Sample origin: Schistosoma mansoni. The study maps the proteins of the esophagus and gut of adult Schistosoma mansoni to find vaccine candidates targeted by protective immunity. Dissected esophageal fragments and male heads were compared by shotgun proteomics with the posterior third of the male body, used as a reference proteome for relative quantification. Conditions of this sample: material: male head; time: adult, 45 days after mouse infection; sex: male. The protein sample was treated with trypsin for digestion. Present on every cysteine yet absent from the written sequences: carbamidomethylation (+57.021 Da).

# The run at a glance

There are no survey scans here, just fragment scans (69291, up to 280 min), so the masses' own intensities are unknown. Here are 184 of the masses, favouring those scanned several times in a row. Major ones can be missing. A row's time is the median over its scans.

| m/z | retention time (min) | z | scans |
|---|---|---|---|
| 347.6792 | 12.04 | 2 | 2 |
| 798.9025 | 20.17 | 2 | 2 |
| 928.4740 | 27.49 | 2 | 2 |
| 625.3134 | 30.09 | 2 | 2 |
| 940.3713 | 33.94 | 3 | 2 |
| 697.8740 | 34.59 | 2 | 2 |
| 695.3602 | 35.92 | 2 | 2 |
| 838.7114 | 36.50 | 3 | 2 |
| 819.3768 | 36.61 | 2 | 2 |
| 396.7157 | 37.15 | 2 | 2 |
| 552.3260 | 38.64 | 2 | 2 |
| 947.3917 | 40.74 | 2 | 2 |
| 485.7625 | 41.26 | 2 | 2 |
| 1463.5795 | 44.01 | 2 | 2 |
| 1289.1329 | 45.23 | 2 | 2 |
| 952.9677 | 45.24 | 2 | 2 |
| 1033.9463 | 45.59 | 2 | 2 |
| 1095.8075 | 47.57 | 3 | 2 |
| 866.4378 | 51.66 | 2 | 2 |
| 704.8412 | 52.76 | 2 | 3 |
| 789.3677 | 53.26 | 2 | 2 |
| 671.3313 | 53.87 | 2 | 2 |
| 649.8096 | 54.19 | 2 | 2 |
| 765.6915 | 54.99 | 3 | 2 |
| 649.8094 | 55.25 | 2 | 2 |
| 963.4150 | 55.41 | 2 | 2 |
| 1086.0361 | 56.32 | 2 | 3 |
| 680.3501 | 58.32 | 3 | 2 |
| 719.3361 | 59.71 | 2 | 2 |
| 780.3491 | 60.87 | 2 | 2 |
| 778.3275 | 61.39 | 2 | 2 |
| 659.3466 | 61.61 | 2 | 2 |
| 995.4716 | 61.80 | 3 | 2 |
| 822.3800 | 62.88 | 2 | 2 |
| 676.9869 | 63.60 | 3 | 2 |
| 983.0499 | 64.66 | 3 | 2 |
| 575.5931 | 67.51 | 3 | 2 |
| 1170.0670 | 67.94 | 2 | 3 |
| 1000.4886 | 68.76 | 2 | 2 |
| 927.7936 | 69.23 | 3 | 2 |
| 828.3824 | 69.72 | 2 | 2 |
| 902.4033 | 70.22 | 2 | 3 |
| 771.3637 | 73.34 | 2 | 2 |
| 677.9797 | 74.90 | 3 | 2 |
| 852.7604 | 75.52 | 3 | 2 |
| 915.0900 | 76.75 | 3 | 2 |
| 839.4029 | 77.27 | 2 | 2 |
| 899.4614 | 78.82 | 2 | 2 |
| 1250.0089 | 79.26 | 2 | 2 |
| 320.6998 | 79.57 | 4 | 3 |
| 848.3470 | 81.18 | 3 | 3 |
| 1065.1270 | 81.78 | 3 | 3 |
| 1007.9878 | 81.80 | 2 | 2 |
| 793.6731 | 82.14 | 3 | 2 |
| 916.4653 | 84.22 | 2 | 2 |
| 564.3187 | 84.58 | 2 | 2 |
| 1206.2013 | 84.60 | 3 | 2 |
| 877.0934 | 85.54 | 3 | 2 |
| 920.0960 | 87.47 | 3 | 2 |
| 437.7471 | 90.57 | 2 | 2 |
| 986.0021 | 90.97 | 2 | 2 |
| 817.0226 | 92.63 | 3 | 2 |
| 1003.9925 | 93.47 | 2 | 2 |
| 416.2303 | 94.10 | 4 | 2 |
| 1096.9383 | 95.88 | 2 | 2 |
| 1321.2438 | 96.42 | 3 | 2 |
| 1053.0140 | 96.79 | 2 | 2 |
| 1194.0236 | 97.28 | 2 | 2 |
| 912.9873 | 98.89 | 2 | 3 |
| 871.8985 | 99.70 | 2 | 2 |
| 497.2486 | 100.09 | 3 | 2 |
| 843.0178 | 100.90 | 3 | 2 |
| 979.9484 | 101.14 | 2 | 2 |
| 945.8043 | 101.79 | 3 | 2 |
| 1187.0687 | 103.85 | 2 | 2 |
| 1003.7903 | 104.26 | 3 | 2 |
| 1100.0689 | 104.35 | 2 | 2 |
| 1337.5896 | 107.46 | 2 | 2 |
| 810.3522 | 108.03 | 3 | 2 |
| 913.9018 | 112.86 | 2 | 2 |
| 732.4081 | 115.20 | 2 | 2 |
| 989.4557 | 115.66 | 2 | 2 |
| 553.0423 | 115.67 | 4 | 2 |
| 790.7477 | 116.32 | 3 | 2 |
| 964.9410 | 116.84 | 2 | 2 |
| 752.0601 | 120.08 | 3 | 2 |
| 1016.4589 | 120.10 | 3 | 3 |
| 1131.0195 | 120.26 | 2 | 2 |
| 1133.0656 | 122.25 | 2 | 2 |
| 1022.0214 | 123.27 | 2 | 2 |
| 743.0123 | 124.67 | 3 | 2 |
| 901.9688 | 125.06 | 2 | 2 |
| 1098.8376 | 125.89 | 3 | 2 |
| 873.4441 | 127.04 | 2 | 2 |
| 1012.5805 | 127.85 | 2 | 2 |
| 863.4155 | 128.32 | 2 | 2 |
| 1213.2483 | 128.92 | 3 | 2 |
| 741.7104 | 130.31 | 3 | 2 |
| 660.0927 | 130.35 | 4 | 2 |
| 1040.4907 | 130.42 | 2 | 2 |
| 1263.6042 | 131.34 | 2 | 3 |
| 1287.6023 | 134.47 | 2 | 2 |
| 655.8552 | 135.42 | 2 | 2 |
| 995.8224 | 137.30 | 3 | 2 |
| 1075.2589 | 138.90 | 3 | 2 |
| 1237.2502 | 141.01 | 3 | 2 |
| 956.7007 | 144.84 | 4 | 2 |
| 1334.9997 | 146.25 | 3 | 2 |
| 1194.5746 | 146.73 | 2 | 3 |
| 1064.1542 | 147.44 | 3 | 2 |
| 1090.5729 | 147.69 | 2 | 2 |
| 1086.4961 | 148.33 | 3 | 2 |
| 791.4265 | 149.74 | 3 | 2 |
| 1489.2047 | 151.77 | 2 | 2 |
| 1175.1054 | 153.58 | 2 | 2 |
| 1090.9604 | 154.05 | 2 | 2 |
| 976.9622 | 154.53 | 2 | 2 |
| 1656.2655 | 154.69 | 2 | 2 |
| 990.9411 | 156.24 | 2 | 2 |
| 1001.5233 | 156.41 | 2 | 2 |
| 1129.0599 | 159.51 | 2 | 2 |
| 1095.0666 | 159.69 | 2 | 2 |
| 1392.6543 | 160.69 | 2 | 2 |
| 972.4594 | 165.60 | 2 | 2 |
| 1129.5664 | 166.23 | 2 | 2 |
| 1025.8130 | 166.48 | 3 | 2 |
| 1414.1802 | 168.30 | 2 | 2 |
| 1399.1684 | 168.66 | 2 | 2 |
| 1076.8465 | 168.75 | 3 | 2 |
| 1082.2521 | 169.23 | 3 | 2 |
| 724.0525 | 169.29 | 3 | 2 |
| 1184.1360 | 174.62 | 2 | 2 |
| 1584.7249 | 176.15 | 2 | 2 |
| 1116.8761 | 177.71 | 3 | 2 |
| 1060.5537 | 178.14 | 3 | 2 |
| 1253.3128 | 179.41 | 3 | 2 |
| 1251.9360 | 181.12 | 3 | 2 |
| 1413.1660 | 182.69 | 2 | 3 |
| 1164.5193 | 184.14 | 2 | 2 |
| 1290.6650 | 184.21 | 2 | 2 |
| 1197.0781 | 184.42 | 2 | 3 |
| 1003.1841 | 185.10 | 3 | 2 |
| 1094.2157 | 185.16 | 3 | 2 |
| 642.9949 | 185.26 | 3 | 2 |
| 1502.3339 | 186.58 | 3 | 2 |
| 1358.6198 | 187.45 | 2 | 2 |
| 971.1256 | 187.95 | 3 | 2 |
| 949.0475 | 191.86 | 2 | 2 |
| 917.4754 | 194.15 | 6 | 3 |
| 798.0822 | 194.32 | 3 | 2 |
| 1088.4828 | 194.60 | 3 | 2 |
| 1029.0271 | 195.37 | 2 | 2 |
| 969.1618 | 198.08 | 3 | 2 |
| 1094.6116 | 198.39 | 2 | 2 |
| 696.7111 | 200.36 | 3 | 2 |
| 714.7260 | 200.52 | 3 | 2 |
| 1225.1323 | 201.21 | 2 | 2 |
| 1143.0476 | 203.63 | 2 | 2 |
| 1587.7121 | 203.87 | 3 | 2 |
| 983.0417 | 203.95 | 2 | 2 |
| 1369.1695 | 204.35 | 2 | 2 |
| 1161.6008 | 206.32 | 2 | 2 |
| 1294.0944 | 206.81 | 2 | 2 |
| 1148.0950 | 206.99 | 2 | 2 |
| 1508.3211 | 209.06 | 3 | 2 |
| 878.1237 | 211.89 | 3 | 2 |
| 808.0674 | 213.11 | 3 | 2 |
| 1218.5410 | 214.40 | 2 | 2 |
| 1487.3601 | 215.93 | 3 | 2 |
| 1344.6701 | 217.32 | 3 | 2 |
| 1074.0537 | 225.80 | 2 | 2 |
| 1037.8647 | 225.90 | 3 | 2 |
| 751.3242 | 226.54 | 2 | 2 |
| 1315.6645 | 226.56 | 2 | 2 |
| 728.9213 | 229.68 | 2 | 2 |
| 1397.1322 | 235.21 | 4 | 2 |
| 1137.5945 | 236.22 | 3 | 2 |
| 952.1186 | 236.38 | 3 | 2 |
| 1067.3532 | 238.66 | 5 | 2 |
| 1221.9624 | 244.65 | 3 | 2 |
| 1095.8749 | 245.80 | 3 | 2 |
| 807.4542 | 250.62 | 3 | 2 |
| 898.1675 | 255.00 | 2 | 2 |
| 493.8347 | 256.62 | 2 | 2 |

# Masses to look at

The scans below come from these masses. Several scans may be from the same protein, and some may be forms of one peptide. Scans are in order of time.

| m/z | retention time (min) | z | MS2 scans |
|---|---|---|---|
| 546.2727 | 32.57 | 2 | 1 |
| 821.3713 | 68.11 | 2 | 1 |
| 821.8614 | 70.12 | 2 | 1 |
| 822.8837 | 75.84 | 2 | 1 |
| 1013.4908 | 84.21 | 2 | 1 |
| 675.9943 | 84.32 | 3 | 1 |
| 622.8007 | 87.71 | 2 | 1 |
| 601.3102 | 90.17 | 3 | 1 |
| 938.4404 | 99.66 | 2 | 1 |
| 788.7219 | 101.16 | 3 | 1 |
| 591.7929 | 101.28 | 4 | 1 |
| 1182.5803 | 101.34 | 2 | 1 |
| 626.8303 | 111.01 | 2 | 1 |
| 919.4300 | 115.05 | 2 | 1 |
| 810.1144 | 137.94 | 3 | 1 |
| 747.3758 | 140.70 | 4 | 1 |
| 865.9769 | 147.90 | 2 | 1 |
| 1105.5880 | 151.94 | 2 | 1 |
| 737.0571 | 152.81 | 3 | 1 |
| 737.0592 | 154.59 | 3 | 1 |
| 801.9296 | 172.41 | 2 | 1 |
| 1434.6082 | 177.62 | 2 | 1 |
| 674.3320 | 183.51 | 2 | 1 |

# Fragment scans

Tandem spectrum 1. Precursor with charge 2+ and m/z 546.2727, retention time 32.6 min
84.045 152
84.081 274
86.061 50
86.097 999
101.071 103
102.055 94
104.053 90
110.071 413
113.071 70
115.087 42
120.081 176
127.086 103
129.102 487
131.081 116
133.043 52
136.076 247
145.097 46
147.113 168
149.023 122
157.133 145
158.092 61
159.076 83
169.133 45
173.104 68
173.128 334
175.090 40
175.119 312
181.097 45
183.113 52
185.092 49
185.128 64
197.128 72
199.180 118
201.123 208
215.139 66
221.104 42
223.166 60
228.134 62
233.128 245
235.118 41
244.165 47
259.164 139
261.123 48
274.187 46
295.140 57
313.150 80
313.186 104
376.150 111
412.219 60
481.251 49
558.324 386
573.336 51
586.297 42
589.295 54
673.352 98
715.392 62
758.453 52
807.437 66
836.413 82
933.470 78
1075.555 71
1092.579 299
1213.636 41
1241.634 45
Suggested sequence: GTPYDPSQVK
Est. probability: 99%
Peak annotations: immonium Q-NH3 at 84.045 | immonium K-NH3 at 84.081 | immonium Q at 101.071 | y1-H2O at 129.102 | a2 at 131.081 | immonium Y at 136.076 | y1 at 147.113 | b2 at 159.076 | a3 at 228.134 | y5 at 558.324 | y6 at 673.352 | y7 at 836.413 | y8 at 933.470

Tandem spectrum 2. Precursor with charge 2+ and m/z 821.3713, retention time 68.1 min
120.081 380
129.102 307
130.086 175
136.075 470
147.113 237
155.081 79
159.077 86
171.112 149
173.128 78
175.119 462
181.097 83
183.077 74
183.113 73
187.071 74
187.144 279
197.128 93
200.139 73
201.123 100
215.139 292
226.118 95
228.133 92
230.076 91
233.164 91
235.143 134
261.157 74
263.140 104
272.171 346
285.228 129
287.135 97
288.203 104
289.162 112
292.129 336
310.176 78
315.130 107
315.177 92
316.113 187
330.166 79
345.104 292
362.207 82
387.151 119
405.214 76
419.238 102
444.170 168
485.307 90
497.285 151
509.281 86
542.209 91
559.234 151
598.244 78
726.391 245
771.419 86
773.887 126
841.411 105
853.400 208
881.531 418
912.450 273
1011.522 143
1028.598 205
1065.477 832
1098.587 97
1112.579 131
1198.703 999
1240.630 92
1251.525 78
Suggested sequence: VYQADPDCYNGAIR
Est. probability: 90%
Peak annotations: immonium Y at 136.075 | y1 at 175.119 | a2 at 235.143 | b2 at 263.140 | y2 at 288.203 | internal QAD at 315.130 | y7 at 853.400 | y9 at 1065.477

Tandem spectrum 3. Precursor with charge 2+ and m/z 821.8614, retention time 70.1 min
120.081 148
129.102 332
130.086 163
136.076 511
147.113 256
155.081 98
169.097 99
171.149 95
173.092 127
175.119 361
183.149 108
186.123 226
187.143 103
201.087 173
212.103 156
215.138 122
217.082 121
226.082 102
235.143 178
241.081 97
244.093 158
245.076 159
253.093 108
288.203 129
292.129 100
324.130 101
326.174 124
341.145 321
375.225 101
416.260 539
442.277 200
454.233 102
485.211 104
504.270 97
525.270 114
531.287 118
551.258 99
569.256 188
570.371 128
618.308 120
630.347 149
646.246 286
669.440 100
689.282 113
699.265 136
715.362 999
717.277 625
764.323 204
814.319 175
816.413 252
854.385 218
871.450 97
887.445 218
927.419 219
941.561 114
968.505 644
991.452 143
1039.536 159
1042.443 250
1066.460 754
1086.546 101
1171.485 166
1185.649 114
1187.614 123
Against scan 2, this peptide measures about 0.98 Da heavier. The peaks in common include scan 2's y1 and y2. Shifted by that mass: scan 2's y7 to 854.385, y9 to 1066.460.
Suggested sequence: VYQADPDCYN[+0.9840]GAIR
Est. probability: 99%
Peak annotations: immonium Y at 136.076 | y1 at 175.119 | a2 at 235.143 | internal N[+0.9840]GA at 244.093 | y2 at 288.203 | y4 at 416.260 | y8(2+) at 485.211 | y5 at 531.287 | y7 at 854.385 | y9 at 1066.460

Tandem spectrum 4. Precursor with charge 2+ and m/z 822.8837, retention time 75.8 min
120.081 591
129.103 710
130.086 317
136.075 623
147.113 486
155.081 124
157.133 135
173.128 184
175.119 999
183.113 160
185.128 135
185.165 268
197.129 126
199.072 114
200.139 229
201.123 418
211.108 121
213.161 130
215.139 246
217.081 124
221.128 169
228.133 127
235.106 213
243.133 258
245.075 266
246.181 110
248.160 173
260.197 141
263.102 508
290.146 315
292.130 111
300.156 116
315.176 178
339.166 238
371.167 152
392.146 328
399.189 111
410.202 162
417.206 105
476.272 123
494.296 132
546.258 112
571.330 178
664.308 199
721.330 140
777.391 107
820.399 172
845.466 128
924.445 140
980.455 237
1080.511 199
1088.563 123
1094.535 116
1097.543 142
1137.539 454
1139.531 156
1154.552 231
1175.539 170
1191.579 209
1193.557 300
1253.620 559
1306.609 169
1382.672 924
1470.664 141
Suggested sequence: FDEVGPYVYREDR
Est. probability: 99%
Peak annotations: immonium F at 120.081 | immonium Y at 136.075 | internal GP at 155.081 | y1 at 175.119 | internal DE-CO at 217.081 | a2 at 235.106 | internal DE at 245.075 | b2 at 263.102 | y2 at 290.146 | b3 at 392.146 | y6-H2O(2+) at 410.202 | y5-NH3 at 721.330 | y6-NH3 at 820.399 | y8-NH3 at 1080.511 | y8 at 1097.543 | y9-NH3 at 1137.539 | y9 at 1154.552 | y10 at 1253.620 | y11 at 1382.672 | b12 at 1470.664

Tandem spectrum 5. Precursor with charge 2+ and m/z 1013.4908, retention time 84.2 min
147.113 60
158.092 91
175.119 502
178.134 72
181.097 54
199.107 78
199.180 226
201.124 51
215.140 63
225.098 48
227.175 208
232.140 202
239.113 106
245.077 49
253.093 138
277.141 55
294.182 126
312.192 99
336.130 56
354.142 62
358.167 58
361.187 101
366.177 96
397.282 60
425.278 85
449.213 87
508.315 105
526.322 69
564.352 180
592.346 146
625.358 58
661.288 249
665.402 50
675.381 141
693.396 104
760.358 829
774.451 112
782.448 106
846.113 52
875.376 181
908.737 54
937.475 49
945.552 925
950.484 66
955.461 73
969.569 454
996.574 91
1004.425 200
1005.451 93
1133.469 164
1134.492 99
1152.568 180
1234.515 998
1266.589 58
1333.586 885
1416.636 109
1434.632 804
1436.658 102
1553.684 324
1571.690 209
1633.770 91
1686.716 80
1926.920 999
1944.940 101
Suggested sequence: LLLDHTVTEEDVGNEEGR
Est. probability: 99%
Peak annotations: y1-NH3 at 158.092 | y1 at 175.119 | a2 at 199.180 | internal TV at 201.124 | internal DH-CO at 225.098 | b2 at 227.175 | y2 at 232.140 | internal HT at 239.113 | internal ED at 245.077 | internal DH at 253.093 | internal DHT-H2O at 336.130 | internal DHT at 354.142 | internal LDH at 366.177 | a5 at 564.352 | b5 at 592.346 | y6 at 661.288 | a6 at 665.402 | b6-H2O at 675.381 | b6 at 693.396 | y7 at 760.358 | b7-H2O at 774.451 | y8 at 875.376 | y9 at 1004.425 | y10 at 1133.469 | y11 at 1234.515 | y12 at 1333.586 | y13 at 1434.632 | y14-H2O at 1553.684 | y14 at 1571.690 | y15 at 1686.716

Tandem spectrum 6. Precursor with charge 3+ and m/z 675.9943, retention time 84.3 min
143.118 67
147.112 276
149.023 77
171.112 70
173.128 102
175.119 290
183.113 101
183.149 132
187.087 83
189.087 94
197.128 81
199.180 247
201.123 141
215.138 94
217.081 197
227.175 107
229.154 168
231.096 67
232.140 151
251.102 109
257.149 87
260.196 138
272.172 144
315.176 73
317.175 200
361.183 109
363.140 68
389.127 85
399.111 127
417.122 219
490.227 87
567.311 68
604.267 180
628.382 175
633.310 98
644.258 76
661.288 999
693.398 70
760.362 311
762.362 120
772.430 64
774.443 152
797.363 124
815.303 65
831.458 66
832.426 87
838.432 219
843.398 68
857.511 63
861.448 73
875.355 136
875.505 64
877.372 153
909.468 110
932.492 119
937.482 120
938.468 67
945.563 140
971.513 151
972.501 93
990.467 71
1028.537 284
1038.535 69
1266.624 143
The same neutral mass as scan 5, at another charge and at about the same time. Recurring here: that scan's b2, b6, y1, y2, y6 and y7.
Suggested sequence: LLLDHTVTEEDVGNEEGR
Est. probability: 99%
Peak annotations: y1 at 175.119 | a2 at 199.180 | b2 at 227.175 | y2 at 232.140 | y3 at 361.183 | y4 at 490.227 | y5 at 604.267 | y6-NH3 at 644.258 | y6 at 661.288 | b6 at 693.398 | y7 at 760.362 | b7-H2O at 774.443 | b8-H2O at 875.505 | b11 at 1266.624

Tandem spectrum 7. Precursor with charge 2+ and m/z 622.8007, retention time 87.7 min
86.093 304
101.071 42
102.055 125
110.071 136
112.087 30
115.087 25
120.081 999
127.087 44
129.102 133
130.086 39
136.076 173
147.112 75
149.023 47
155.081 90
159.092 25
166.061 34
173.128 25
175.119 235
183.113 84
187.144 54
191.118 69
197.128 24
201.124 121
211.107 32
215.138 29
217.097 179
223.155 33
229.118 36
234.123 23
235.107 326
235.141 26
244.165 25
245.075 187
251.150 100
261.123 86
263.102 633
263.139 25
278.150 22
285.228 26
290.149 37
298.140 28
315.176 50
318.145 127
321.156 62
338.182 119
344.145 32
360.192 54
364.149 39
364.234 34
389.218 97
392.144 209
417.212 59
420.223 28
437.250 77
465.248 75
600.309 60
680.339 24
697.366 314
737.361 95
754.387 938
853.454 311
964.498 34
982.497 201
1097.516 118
Against scan 4, this peptide measures about 400.17 Da lighter. Shared peaks include scan 4's b2, b3 and y1. Moved by the same mass: that scan's y8 to 697.366 (y5 here), y9 to 754.387 (y6 here), y10 to 853.454 (y7 here), y11 to 982.497 (y8 here).
Suggested sequence: FDEVGPYVYR
Est. probability: 99%
Peak annotations: immonium E at 102.055 | immonium R-NH3 at 112.087 | immonium F at 120.081 | internal GP-CO at 127.087 | immonium Y at 136.076 | internal GP at 155.081 | y1 at 175.119 | internal EV-CO at 201.124 | internal EV-H2O at 211.107 | internal EV at 229.118 | a2 at 235.107 | internal YV-CO at 235.141 | internal DE at 245.075 | internal PY at 261.123 | b2 at 263.102 | internal YV at 263.139 | internal GPY at 318.145 | y2-NH3 at 321.156 | y2 at 338.182 | internal DEV at 344.145 | internal PYV at 360.192 | a3 at 364.149 | b3 at 392.144 | internal VGPY at 417.212 | y3-NH3 at 420.223 | y3 at 437.250 | y4 at 600.309 | y5-NH3 at 680.339 | y5 at 697.366 | y6-NH3 at 737.361 | y6 at 754.387 | y7 at 853.454 | y8 at 982.497 | y9 at 1097.516

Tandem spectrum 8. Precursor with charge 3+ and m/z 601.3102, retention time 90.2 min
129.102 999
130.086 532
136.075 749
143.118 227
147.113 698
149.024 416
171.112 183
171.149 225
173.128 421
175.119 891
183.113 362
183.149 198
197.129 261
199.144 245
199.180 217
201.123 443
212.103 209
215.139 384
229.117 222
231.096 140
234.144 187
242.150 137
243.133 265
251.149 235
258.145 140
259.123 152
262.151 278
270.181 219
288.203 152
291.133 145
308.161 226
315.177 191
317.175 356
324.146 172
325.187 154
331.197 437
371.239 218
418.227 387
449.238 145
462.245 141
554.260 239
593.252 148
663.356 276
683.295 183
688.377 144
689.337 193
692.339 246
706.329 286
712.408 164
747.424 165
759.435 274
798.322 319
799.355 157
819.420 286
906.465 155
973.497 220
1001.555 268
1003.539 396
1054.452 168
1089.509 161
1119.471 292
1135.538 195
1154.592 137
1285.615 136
Suggested sequence: NPLHWAACGGHLELVK
Est. probability: 90%
Peak annotations: y1-H2O at 129.102 | y1-NH3 at 130.086 | y1 at 147.113 | b2 at 212.103 | b3-NH3 at 308.161 | b3 at 325.187 | b4 at 462.245 | y11 at 1154.592

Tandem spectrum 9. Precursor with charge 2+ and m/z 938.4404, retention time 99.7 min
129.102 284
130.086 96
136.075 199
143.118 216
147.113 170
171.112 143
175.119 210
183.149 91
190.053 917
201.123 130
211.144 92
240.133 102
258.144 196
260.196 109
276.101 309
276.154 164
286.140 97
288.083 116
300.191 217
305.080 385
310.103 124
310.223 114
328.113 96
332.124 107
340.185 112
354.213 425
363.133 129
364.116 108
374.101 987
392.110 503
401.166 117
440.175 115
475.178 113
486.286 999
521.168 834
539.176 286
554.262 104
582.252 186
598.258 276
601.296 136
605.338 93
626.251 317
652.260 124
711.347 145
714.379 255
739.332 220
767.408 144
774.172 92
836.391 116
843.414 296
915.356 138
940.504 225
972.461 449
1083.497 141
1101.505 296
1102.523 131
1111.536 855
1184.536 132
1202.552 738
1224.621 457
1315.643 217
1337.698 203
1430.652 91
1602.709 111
Suggested sequence: [+42.0106]-M[+15.9949]DSFLISQESGHPIEK
Est. probability: 99%
Peak annotations: y1-H2O at 129.102 | y1-NH3 at 130.086 | y1 at 147.113 | internal PI-CO at 183.149 | b1 at 190.053 | internal IS at 201.123 | internal PI at 211.144 | y2-H2O at 258.144 | y2 at 276.154 | b2 at 305.080 | b3-CH4SO at 328.113 | internal PIE at 340.185 | a3 at 364.116 | b3-H2O at 374.101 | b3 at 392.110 | b4-CH4SO at 475.178 | y4 at 486.286 | b4-H2O at 521.168 | b4 at 539.176 | y5-H2O at 605.338 | b5 at 652.260 | y7 at 767.408 | y10 at 1111.536 | y11 at 1224.621 | y12 at 1337.698

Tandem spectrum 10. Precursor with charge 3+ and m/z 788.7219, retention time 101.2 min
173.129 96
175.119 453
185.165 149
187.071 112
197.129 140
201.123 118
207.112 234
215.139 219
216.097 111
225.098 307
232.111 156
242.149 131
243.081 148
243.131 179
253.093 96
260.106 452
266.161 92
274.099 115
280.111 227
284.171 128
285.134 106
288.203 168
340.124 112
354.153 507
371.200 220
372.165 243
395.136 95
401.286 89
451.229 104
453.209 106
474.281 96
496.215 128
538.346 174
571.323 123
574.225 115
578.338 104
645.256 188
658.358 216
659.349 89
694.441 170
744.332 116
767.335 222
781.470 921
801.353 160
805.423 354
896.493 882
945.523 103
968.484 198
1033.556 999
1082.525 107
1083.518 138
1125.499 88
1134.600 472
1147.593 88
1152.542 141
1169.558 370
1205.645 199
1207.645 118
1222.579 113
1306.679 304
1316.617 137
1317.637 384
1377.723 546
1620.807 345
Suggested sequence: SFHSDAVGWATATHDSGVHLLR
Est. probability: 99%
Peak annotations: y1 at 175.119 | internal DA at 187.071 | a2 at 207.112 | internal HS at 225.098 | internal HD at 253.093 | internal FH at 285.134 | y2 at 288.203 | internal HSD at 340.124 | b3-H2O at 354.153 | b3 at 372.165 | y3 at 401.286 | y4 at 538.346 | b5 at 574.225 | b6 at 645.256 | y6 at 694.441 | b7 at 744.332 | y7 at 781.470 | b8 at 801.353 | y8 at 896.493 | y9 at 1033.556 | y10 at 1134.600 | y11 at 1205.645 | y12 at 1306.679 | y13 at 1377.723 | y15 at 1620.807
Likely also present: VCFSNYFSSISHK (2+, m/z 788.36): b2 at 260.106 | y2 at 284.171 | y3 at 371.200 | y5 at 571.323 | y7 at 805.423 | y8 at 968.484 | y9 at 1082.525 | y10 at 1169.558

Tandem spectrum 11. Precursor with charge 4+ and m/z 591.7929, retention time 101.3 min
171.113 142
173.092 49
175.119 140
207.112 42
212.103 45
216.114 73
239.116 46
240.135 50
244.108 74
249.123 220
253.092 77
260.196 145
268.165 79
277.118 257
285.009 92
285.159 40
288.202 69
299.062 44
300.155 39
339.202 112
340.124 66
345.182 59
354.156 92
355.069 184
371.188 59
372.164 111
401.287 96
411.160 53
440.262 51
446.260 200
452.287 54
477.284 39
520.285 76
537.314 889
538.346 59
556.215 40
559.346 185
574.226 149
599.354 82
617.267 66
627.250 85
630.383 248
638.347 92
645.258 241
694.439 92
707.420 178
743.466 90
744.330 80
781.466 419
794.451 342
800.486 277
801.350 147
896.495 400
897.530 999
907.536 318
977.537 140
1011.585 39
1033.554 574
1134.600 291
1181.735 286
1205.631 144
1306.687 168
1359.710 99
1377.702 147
Same neutral mass as scan 10, in a different charge state and at about the same time. The peaks in common include that scan's y4, y6, y7, y8, y9, y10, y11 and y12.
Suggested sequence: SFHSDAVGWATATHDSGVHLLR
Est. probability: 99%
Peak annotations: y1 at 175.119 | a2 at 207.112 | y2 at 288.202 | internal HSD at 340.124 | b3-H2O at 354.156 | b3 at 372.164 | y3 at 401.287 | internal HSDA at 411.160 | y4 at 538.346 | b5-H2O at 556.215 | b5 at 574.226 | a6 at 617.267 | b6-H2O at 627.250 | b6 at 645.258 | y6 at 694.439 | b7 at 744.330 | y7 at 781.466 | b8 at 801.350 | y8 at 896.495 | y9 at 1033.554 | y10 at 1134.600 | y11 at 1205.631 | y12 at 1306.687 | y13-H2O at 1359.710

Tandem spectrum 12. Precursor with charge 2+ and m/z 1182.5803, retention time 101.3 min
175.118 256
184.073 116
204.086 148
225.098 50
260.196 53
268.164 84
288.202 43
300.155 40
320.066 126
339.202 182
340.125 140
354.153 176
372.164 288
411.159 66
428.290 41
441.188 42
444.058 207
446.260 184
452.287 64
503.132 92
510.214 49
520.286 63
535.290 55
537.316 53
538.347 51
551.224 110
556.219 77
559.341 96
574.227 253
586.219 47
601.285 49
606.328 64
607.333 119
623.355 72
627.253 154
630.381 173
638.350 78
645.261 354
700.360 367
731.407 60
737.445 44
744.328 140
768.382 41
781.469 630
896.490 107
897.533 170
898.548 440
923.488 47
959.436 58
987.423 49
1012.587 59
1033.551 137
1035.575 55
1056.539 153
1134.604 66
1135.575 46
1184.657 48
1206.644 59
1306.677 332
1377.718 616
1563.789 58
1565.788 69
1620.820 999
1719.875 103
The same neutral mass as scan 10, at another charge and at about the same time. The peaks in common include that scan's y4, y7, y8, y9, y10, y12, y13 and y15.
Suggested sequence: SFHSDAVGWATATHDSGVHLLR
Est. probability: 99%
Peak annotations: y1 at 175.118 | internal HS at 225.098 | y2 at 288.202 | internal HSD at 340.125 | b3-H2O at 354.153 | b3 at 372.164 | internal HSDA at 411.159 | b4-H2O at 441.188 | y4 at 538.347 | b5-H2O at 556.219 | b5 at 574.227 | b6-H2O at 627.253 | b6 at 645.261 | b7 at 744.328 | y7 at 781.469 | y8 at 896.490 | a9 at 959.436 | b9 at 987.423 | y9 at 1033.551 | y20-H2O(2+) at 1056.539 | y10 at 1134.604 | y12 at 1306.677 | y13 at 1377.718 | y14 at 1563.789 | y15 at 1620.820 | y16 at 1719.875

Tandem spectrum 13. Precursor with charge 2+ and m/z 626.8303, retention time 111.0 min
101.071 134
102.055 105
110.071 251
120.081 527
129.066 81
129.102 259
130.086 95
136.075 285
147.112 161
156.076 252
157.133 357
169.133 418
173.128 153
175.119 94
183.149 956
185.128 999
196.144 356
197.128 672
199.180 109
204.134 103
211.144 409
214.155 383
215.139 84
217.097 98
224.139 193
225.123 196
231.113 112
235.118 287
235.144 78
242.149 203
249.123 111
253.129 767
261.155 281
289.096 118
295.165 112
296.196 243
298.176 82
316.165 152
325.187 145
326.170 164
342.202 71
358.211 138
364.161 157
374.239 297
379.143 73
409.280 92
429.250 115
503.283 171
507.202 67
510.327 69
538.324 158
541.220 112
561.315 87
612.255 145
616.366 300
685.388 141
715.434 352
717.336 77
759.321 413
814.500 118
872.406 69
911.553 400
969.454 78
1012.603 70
Suggested sequence: IAVPIFACQPH
Est. probability: 99%
Peak annotations: immonium Q at 101.071 | immonium H at 110.071 | immonium F at 120.081 | y1 at 156.076 | a2 at 157.133 | b2 at 185.128 | y2-H2O at 235.118 | y2 at 253.129 | internal PIF at 358.211 | y3-NH3 at 364.161 | internal FAC at 379.143 | internal PIFA at 429.250 | internal FACQ at 507.202 | y4 at 541.220 | y5 at 612.255 | internal PIFACQ at 717.336 | y6 at 759.321 | y7 at 872.406 | y8 at 969.454

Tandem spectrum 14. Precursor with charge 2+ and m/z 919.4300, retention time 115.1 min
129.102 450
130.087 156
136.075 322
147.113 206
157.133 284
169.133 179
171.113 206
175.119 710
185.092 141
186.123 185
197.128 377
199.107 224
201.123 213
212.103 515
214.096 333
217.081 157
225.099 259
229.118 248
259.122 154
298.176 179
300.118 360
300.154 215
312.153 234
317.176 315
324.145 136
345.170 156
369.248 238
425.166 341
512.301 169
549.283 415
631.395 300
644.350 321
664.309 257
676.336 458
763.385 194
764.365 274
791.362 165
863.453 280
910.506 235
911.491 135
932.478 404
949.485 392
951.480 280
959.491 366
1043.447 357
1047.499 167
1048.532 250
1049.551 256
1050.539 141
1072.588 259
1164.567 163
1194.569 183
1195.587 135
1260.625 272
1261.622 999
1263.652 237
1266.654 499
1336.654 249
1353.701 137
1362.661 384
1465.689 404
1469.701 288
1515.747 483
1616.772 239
Suggested sequence: WWEAAFDGEDKLNTR
Est. probability: 99%
Peak annotations: y1 at 175.119 | a2 at 345.170 | y5 at 631.395 | b6 at 791.362 | y8 at 932.478 | y9 at 1047.499 | y10 at 1194.569 | y12 at 1336.654 | y13 at 1465.689

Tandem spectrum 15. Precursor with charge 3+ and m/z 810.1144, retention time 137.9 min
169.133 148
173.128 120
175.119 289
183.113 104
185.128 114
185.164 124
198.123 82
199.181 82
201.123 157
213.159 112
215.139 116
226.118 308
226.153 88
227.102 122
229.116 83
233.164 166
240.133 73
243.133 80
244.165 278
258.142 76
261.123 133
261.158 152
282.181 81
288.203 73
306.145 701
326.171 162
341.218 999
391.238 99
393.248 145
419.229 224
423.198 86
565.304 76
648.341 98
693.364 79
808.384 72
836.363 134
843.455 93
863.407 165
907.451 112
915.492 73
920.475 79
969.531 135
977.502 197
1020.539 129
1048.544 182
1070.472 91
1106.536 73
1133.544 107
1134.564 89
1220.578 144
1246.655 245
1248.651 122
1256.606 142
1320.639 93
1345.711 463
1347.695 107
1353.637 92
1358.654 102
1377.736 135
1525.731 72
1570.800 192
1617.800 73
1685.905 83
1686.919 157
Suggested sequence: SAFLVPQPEVIDVQHSQIVPPK
Est. probability: 60%
Peak annotations: y2-H2O at 226.153 | y2 at 244.165 | b3 at 306.145 | internal PEV at 326.171 | y3 at 341.218 | b4 at 419.229 | y15(2+) at 843.455 | b13-H2O at 1377.736 | y15 at 1685.905 | y15 isotope at 1686.919

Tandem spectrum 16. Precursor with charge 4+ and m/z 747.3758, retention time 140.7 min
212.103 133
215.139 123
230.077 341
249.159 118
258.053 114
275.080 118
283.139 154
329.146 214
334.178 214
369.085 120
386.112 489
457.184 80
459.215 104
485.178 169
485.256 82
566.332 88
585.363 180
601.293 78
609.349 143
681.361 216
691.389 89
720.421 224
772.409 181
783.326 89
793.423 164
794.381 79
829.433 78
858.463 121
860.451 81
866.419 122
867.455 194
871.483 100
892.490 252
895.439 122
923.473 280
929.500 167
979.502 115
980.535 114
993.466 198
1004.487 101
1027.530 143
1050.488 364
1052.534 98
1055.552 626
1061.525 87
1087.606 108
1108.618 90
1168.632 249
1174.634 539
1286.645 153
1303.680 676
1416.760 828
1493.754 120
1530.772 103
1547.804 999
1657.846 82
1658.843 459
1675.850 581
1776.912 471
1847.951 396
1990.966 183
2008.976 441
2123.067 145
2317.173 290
Suggested sequence: NDAIWTFHSKENQIQLCLDKIQER
Est. probability: 60%
Peak annotations: b2 at 230.077 | y12(2+) at 772.409 | y13(2+) at 829.433 | y8 at 1061.525 | y9 at 1174.634 | y13 at 1657.846

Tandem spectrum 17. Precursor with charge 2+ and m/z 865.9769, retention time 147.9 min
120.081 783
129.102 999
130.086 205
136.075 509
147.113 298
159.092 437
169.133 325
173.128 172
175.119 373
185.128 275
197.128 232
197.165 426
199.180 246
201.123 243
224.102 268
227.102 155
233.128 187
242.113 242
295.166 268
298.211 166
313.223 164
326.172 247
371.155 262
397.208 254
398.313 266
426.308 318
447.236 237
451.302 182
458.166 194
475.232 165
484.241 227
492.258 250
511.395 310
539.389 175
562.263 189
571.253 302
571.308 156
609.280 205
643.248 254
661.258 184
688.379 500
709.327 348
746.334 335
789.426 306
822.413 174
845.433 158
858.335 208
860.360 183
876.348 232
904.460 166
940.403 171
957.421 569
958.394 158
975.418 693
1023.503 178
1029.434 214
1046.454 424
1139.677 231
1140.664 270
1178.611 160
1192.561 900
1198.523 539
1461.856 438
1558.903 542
Suggested sequence: KLAILPGSEIFDNWK
Est. probability: 99%
Peak annotations: immonium F at 120.081 | y1-H2O at 129.102 | y1-NH3 at 130.086 | y1 at 147.113 | immonium W at 159.092 | internal PGS-H2O at 224.102 | internal PGS at 242.113 | internal LAI at 298.211 | b3 at 313.223 | internal PGSE at 371.155 | a4 at 398.313 | b4 at 426.308 | y3 at 447.236 | internal PGSEI at 484.241 | a5 at 511.395 | b5 at 539.389 | y4 at 562.263 | y5 at 709.327 | y6 at 822.413 | y10 at 1192.561

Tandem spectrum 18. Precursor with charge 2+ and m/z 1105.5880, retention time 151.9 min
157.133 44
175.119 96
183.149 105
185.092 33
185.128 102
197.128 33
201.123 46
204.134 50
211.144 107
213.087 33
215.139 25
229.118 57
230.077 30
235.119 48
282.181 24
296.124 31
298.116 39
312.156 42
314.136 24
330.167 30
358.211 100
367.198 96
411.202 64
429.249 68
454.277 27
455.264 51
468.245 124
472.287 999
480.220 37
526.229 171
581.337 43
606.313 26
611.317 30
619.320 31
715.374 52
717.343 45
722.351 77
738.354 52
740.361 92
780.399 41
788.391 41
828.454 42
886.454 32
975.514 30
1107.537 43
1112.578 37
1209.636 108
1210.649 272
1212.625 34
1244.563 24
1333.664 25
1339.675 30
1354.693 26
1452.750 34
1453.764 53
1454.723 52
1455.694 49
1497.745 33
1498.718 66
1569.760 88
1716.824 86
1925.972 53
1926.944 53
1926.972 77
Against scan 13, the neutral mass is about 957.52 Da heavier. The peaks in common include that scan's b2. Moved by the same mass: that scan's y4 to 1498.718 (y13 here), y5 to 1569.760 (y14 here), y6 to 1716.824 (y15 here), y8 to 1926.944 (y17 here).
Suggested sequence: IAVPIFACQ[+0.9840]PHFLGADPSIR
Est. probability: 75%
Lower-ranked matches: IAVPIFACQPHFLGADPSIR isolated at M+1, 15%
Deamidation and a 13C precursor both add about 1 Da.
Peak annotations for the first candidate: a2 at 157.133 | y1 at 175.119 | internal PI-CO at 183.149 | internal PS at 185.092 | b2 at 185.128 | internal VP at 197.128 | internal SI at 201.123 | internal PI at 211.144 | internal DP at 213.087 | internal PH at 235.119 | y3-NH3 at 358.211 | internal PIFA at 429.249 | y4-H2O at 454.277 | y4-NH3 at 455.264 | y4 at 472.287 | y7 at 715.374 | y8 at 828.454 | y9 at 975.514 | y10 at 1112.578 | y11 at 1209.636 | y13 at 1498.718 | y14 at 1569.760 | y15 at 1716.824 | y17 at 1926.944

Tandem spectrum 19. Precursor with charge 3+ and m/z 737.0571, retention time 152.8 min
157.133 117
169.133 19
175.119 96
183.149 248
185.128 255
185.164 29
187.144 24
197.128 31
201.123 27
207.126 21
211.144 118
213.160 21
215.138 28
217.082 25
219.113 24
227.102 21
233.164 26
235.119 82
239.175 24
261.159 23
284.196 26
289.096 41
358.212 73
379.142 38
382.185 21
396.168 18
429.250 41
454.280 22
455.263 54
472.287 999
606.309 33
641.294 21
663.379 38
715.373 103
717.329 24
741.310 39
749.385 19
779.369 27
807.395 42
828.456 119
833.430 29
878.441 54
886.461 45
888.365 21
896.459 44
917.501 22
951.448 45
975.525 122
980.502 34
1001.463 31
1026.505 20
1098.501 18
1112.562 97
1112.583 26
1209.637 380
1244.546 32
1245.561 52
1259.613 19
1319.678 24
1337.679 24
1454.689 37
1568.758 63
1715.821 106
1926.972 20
Against scan 13, this peptide measures about 956.50 Da heavier. The peaks in common include scan 13's b2. Moved by the same mass: scan 13's y1 to 1112.583 (y10 here), y2 to 1209.637 (y11 here), y5 to 1568.758 (y14 here), y6 to 1715.821 (y15 here).
Suggested sequence: IAVPIFACQPHFLGADPSIR
Est. probability: 99%
Peak annotations: a2 at 157.133 | internal VP-CO at 169.133 | y1 at 175.119 | internal PI-CO at 183.149 | b2 at 185.128 | internal VP at 197.128 | internal SI at 201.123 | internal PH-CO at 207.126 | internal PI at 211.144 | internal FA at 219.113 | internal IF-CO at 233.164 | internal PH at 235.119 | internal IF at 261.159 | b3 at 284.196 | internal CQ at 289.096 | y3-NH3 at 358.212 | internal FAC at 379.142 | internal PHF at 382.185 | internal PIFA at 429.250 | y4-H2O at 454.280 | y4-NH3 at 455.263 | y4 at 472.287 | y7 at 715.373 | y8 at 828.456 | y9 at 975.525 | y10 at 1112.583 | y11 at 1209.637 | y12-H2O at 1319.678 | y14 at 1568.758 | y15 at 1715.821

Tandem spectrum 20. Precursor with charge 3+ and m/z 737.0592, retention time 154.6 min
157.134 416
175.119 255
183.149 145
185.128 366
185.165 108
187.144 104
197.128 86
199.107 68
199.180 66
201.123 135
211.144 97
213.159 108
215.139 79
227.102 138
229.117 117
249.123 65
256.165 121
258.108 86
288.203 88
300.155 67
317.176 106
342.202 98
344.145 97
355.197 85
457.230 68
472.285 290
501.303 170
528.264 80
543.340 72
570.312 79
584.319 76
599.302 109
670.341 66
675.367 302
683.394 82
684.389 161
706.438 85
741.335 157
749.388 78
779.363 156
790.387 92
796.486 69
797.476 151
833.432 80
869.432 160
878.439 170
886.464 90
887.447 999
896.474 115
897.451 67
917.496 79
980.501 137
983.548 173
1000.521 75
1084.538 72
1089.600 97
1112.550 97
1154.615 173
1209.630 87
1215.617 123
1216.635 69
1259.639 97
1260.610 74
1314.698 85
Same precursor as scan 19, but 2 min later. Recurring here: scan 19's b2, y1, y4 and y11.
Suggested sequence: IAVPIFACQPHFLGADPSIR
Est. probability: 90%
Peak annotations: a2 at 157.134 | y1 at 175.119 | b2 at 185.128 | y2 at 288.203 | y4 at 472.285 | b16(2+) at 869.432 | b9 at 1000.521 | y11 at 1209.630 | b11-H2O at 1216.635

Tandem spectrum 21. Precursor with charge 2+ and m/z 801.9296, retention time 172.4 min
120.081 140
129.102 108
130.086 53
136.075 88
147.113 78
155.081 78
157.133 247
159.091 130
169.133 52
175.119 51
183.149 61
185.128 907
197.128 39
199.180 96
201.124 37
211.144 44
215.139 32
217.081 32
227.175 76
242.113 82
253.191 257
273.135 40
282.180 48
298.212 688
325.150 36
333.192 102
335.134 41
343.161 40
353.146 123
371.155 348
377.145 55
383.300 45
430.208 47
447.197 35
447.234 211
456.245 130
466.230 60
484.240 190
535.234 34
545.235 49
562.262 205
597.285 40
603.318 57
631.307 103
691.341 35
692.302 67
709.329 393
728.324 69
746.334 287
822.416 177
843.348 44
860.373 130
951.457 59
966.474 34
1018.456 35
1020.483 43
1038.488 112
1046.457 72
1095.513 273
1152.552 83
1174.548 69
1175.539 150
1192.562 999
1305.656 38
Against scan 17, this peptide measures about 128.09 Da lighter. Shared peaks include that scan's y1, y3, y4, y5, y6 and y10. Moved by the same mass: scan 17's b3 to 185.128 (b2 here), b4 to 298.212 (b3 here).
Suggested sequence: LAILPGSEIFDNWK
Est. probability: 99%
Peak annotations: immonium F at 120.081 | y1-H2O at 129.102 | y1-NH3 at 130.086 | y1 at 147.113 | internal PG at 155.081 | a2 at 157.133 | immonium W at 159.091 | internal LP-CO at 183.149 | b2 at 185.128 | internal IL-CO at 199.180 | internal LP at 211.144 | internal SE at 217.081 | internal IL at 227.175 | internal PGS at 242.113 | b3 at 298.212 | y2 at 333.192 | internal PGSE at 371.155 | internal FDN at 377.145 | y3-NH3 at 430.208 | y3 at 447.234 | internal PGSEI at 484.240 | y4-NH3 at 545.235 | y4 at 562.262 | internal PGSEIF at 631.307 | y5-NH3 at 692.302 | y5 at 709.329 | y6 at 822.416 | y7 at 951.457 | y8-H2O at 1020.483 | y8 at 1038.488 | y9 at 1095.513 | y10-H2O at 1174.548 | y10-NH3 at 1175.539 | y10 at 1192.562 | y11 at 1305.656

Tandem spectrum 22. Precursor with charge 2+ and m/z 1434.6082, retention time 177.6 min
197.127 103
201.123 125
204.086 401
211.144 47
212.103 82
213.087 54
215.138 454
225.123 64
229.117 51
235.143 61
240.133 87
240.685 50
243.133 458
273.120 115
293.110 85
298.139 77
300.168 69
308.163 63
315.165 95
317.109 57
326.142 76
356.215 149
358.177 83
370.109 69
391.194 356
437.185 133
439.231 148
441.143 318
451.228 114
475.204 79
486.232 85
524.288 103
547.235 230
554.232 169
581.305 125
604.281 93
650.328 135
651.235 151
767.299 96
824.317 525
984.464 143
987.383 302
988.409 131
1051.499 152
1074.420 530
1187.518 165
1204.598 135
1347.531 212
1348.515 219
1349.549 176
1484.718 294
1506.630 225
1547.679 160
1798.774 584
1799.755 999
Suggested sequence: EIIWGYEDPLM[+15.9949]SACLSYGTCDTDR
Est. probability: 90%
Peak annotations: a2 at 215.138 | b2-H2O at 225.123 | b2 at 243.133 | y2-NH3 at 273.120 | b3 at 356.215 | internal PLM[+15.9949] at 358.177 | y3 at 391.194 | b4-H2O at 524.288 | b5-H2O at 581.305 | y6 at 767.299 | y7 at 824.317 | y8 at 987.383 | y9 at 1074.420 | y10 at 1187.518 | y11 at 1347.531 | y16-CH4SO at 1798.774

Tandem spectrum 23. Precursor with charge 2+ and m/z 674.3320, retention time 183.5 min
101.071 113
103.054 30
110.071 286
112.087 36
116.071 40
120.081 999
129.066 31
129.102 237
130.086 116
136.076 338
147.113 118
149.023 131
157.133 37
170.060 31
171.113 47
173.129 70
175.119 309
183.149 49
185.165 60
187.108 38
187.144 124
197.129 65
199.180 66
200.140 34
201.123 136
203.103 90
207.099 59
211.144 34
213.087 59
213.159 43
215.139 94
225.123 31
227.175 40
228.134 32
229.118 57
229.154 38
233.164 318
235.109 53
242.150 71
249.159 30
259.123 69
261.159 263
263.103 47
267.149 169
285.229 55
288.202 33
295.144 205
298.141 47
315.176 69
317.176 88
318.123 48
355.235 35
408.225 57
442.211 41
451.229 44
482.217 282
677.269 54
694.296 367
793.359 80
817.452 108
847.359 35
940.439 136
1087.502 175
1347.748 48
Suggested sequence: IFFFVPDFCR
Est. probability: 99%
Peak annotations: immonium R-NH3 at 112.087 | immonium F at 120.081 | y1 at 175.119 | internal VP at 197.129 | internal PD at 213.087 | a2 at 233.164 | internal DF-CO at 235.109 | b2 at 261.159 | internal DF at 263.103 | internal FF-CO at 267.149 | internal FF at 295.144 | y2-NH3 at 318.123 | b3 at 408.225 | internal FFF at 442.211 | y3 at 482.217 | y5-NH3 at 677.269 | y5 at 694.296 | y6 at 793.359 | y7 at 940.439 | y8 at 1087.502

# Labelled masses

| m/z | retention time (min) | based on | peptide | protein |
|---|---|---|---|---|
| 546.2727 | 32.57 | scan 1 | GTPYDPSQVK | Nuclear movement protein related (A0A3Q0KLF0) |
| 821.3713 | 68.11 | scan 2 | VYQADPDCYNGAIR | Nuclear movement protein related (A0A3Q0KLF0) |
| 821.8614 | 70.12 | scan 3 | VYQADPDCYN[+0.9840]GAIR | Nuclear movement protein related (A0A3Q0KLF0) |
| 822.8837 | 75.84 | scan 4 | FDEVGPYVYREDR | CD36-like class B scavenger receptor (A0A3Q0KCC0) |
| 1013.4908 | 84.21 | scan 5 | LLLDHTVTEEDVGNEEGR | 26S proteasome subunit P28-related (G4VKD5) |
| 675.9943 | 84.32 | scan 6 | LLLDHTVTEEDVGNEEGR | 26S proteasome subunit P28-related (G4VKD5) |
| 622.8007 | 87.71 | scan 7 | FDEVGPYVYR | CD36-like class B scavenger receptor (A0A3Q0KCC0) |
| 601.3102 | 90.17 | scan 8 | NPLHWAACGGHLELVK | 26S proteasome subunit P28-related (G4VKD5) |
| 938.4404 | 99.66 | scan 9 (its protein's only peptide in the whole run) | [+42.0106]-M[+15.9949]DSFLISQESGHPIEK | Putative z-protein (S1r protein) (G4V7Q6) (rests on one peptide) |
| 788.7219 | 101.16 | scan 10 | SFHSDAVGWATATHDSGVHLLR | CD36-like class B scavenger receptor (A0A3Q0KCC0) |
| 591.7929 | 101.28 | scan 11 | SFHSDAVGWATATHDSGVHLLR | CD36-like class B scavenger receptor (A0A3Q0KCC0) |
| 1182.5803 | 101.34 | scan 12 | SFHSDAVGWATATHDSGVHLLR | CD36-like class B scavenger receptor (A0A3Q0KCC0) |
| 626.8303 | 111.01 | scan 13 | IAVPIFACQPH | CD36-like class B scavenger receptor (A0A3Q0KCC0) |
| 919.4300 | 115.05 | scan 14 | WWEAAFDGEDKLNTR | Nuclear movement protein related (A0A3Q0KLF0) |
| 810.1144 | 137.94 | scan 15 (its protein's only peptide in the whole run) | SAFLVPQPEVIDVQHSQIVPPK (uncertain) | AIRS_C domain-containing protein (A0A5K4EIR5), if the peptide is right (rests on one peptide) |
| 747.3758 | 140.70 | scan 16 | NDAIWTFHSKENQIQLCLDKIQER (uncertain) | Nuclear movement protein related (A0A3Q0KLF0), if the peptide is right |
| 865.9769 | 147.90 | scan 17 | KLAILPGSEIFDNWK | CD36-like class B scavenger receptor (A0A3Q0KCC0) |
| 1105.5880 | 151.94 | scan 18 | IAVPIFACQ[+0.9840]PHFLGADPSIR (uncertain) | CD36-like class B scavenger receptor (A0A3Q0KCC0) |
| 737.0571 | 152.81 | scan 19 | IAVPIFACQPHFLGADPSIR | CD36-like class B scavenger receptor (A0A3Q0KCC0) |
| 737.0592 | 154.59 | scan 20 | IAVPIFACQPHFLGADPSIR | CD36-like class B scavenger receptor (A0A3Q0KCC0) |
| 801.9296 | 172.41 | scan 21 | LAILPGSEIFDNWK | CD36-like class B scavenger receptor (A0A3Q0KCC0) |
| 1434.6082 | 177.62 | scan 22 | EIIWGYEDPLM[+15.9949]SACLSYGTCDTDR | CD36-like class B scavenger receptor (A0A3Q0KCC0) |
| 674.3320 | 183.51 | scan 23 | IFFFVPDFCR | CD36-like class B scavenger receptor (A0A3Q0KCC0) |

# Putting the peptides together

- Scans 1, 2, 3 and 14: 3 peptides of Nuclear movement protein related (A0A3Q0KLF0). These scans cover residues 130-143, 228-242 and 300-309 of its 322 residues. Scan 16 may belong here too.
- Scans 4, 7, 10, 11, 12, 13, 17, 18, 19, 20, 21, 22 and 23: 9 peptides of CD36-like class B scavenger receptor (A0A3Q0KCC0). These scans cover residues 44-58, 87-99, 175-198, 266-297 and 343-362 of its 545 residues.
- Scans 5, 6 and 8: 2 peptides of 26S proteasome subunit P28-related (G4VKD5). These scans cover residues 37-52 and 153-170 of its 240 residues.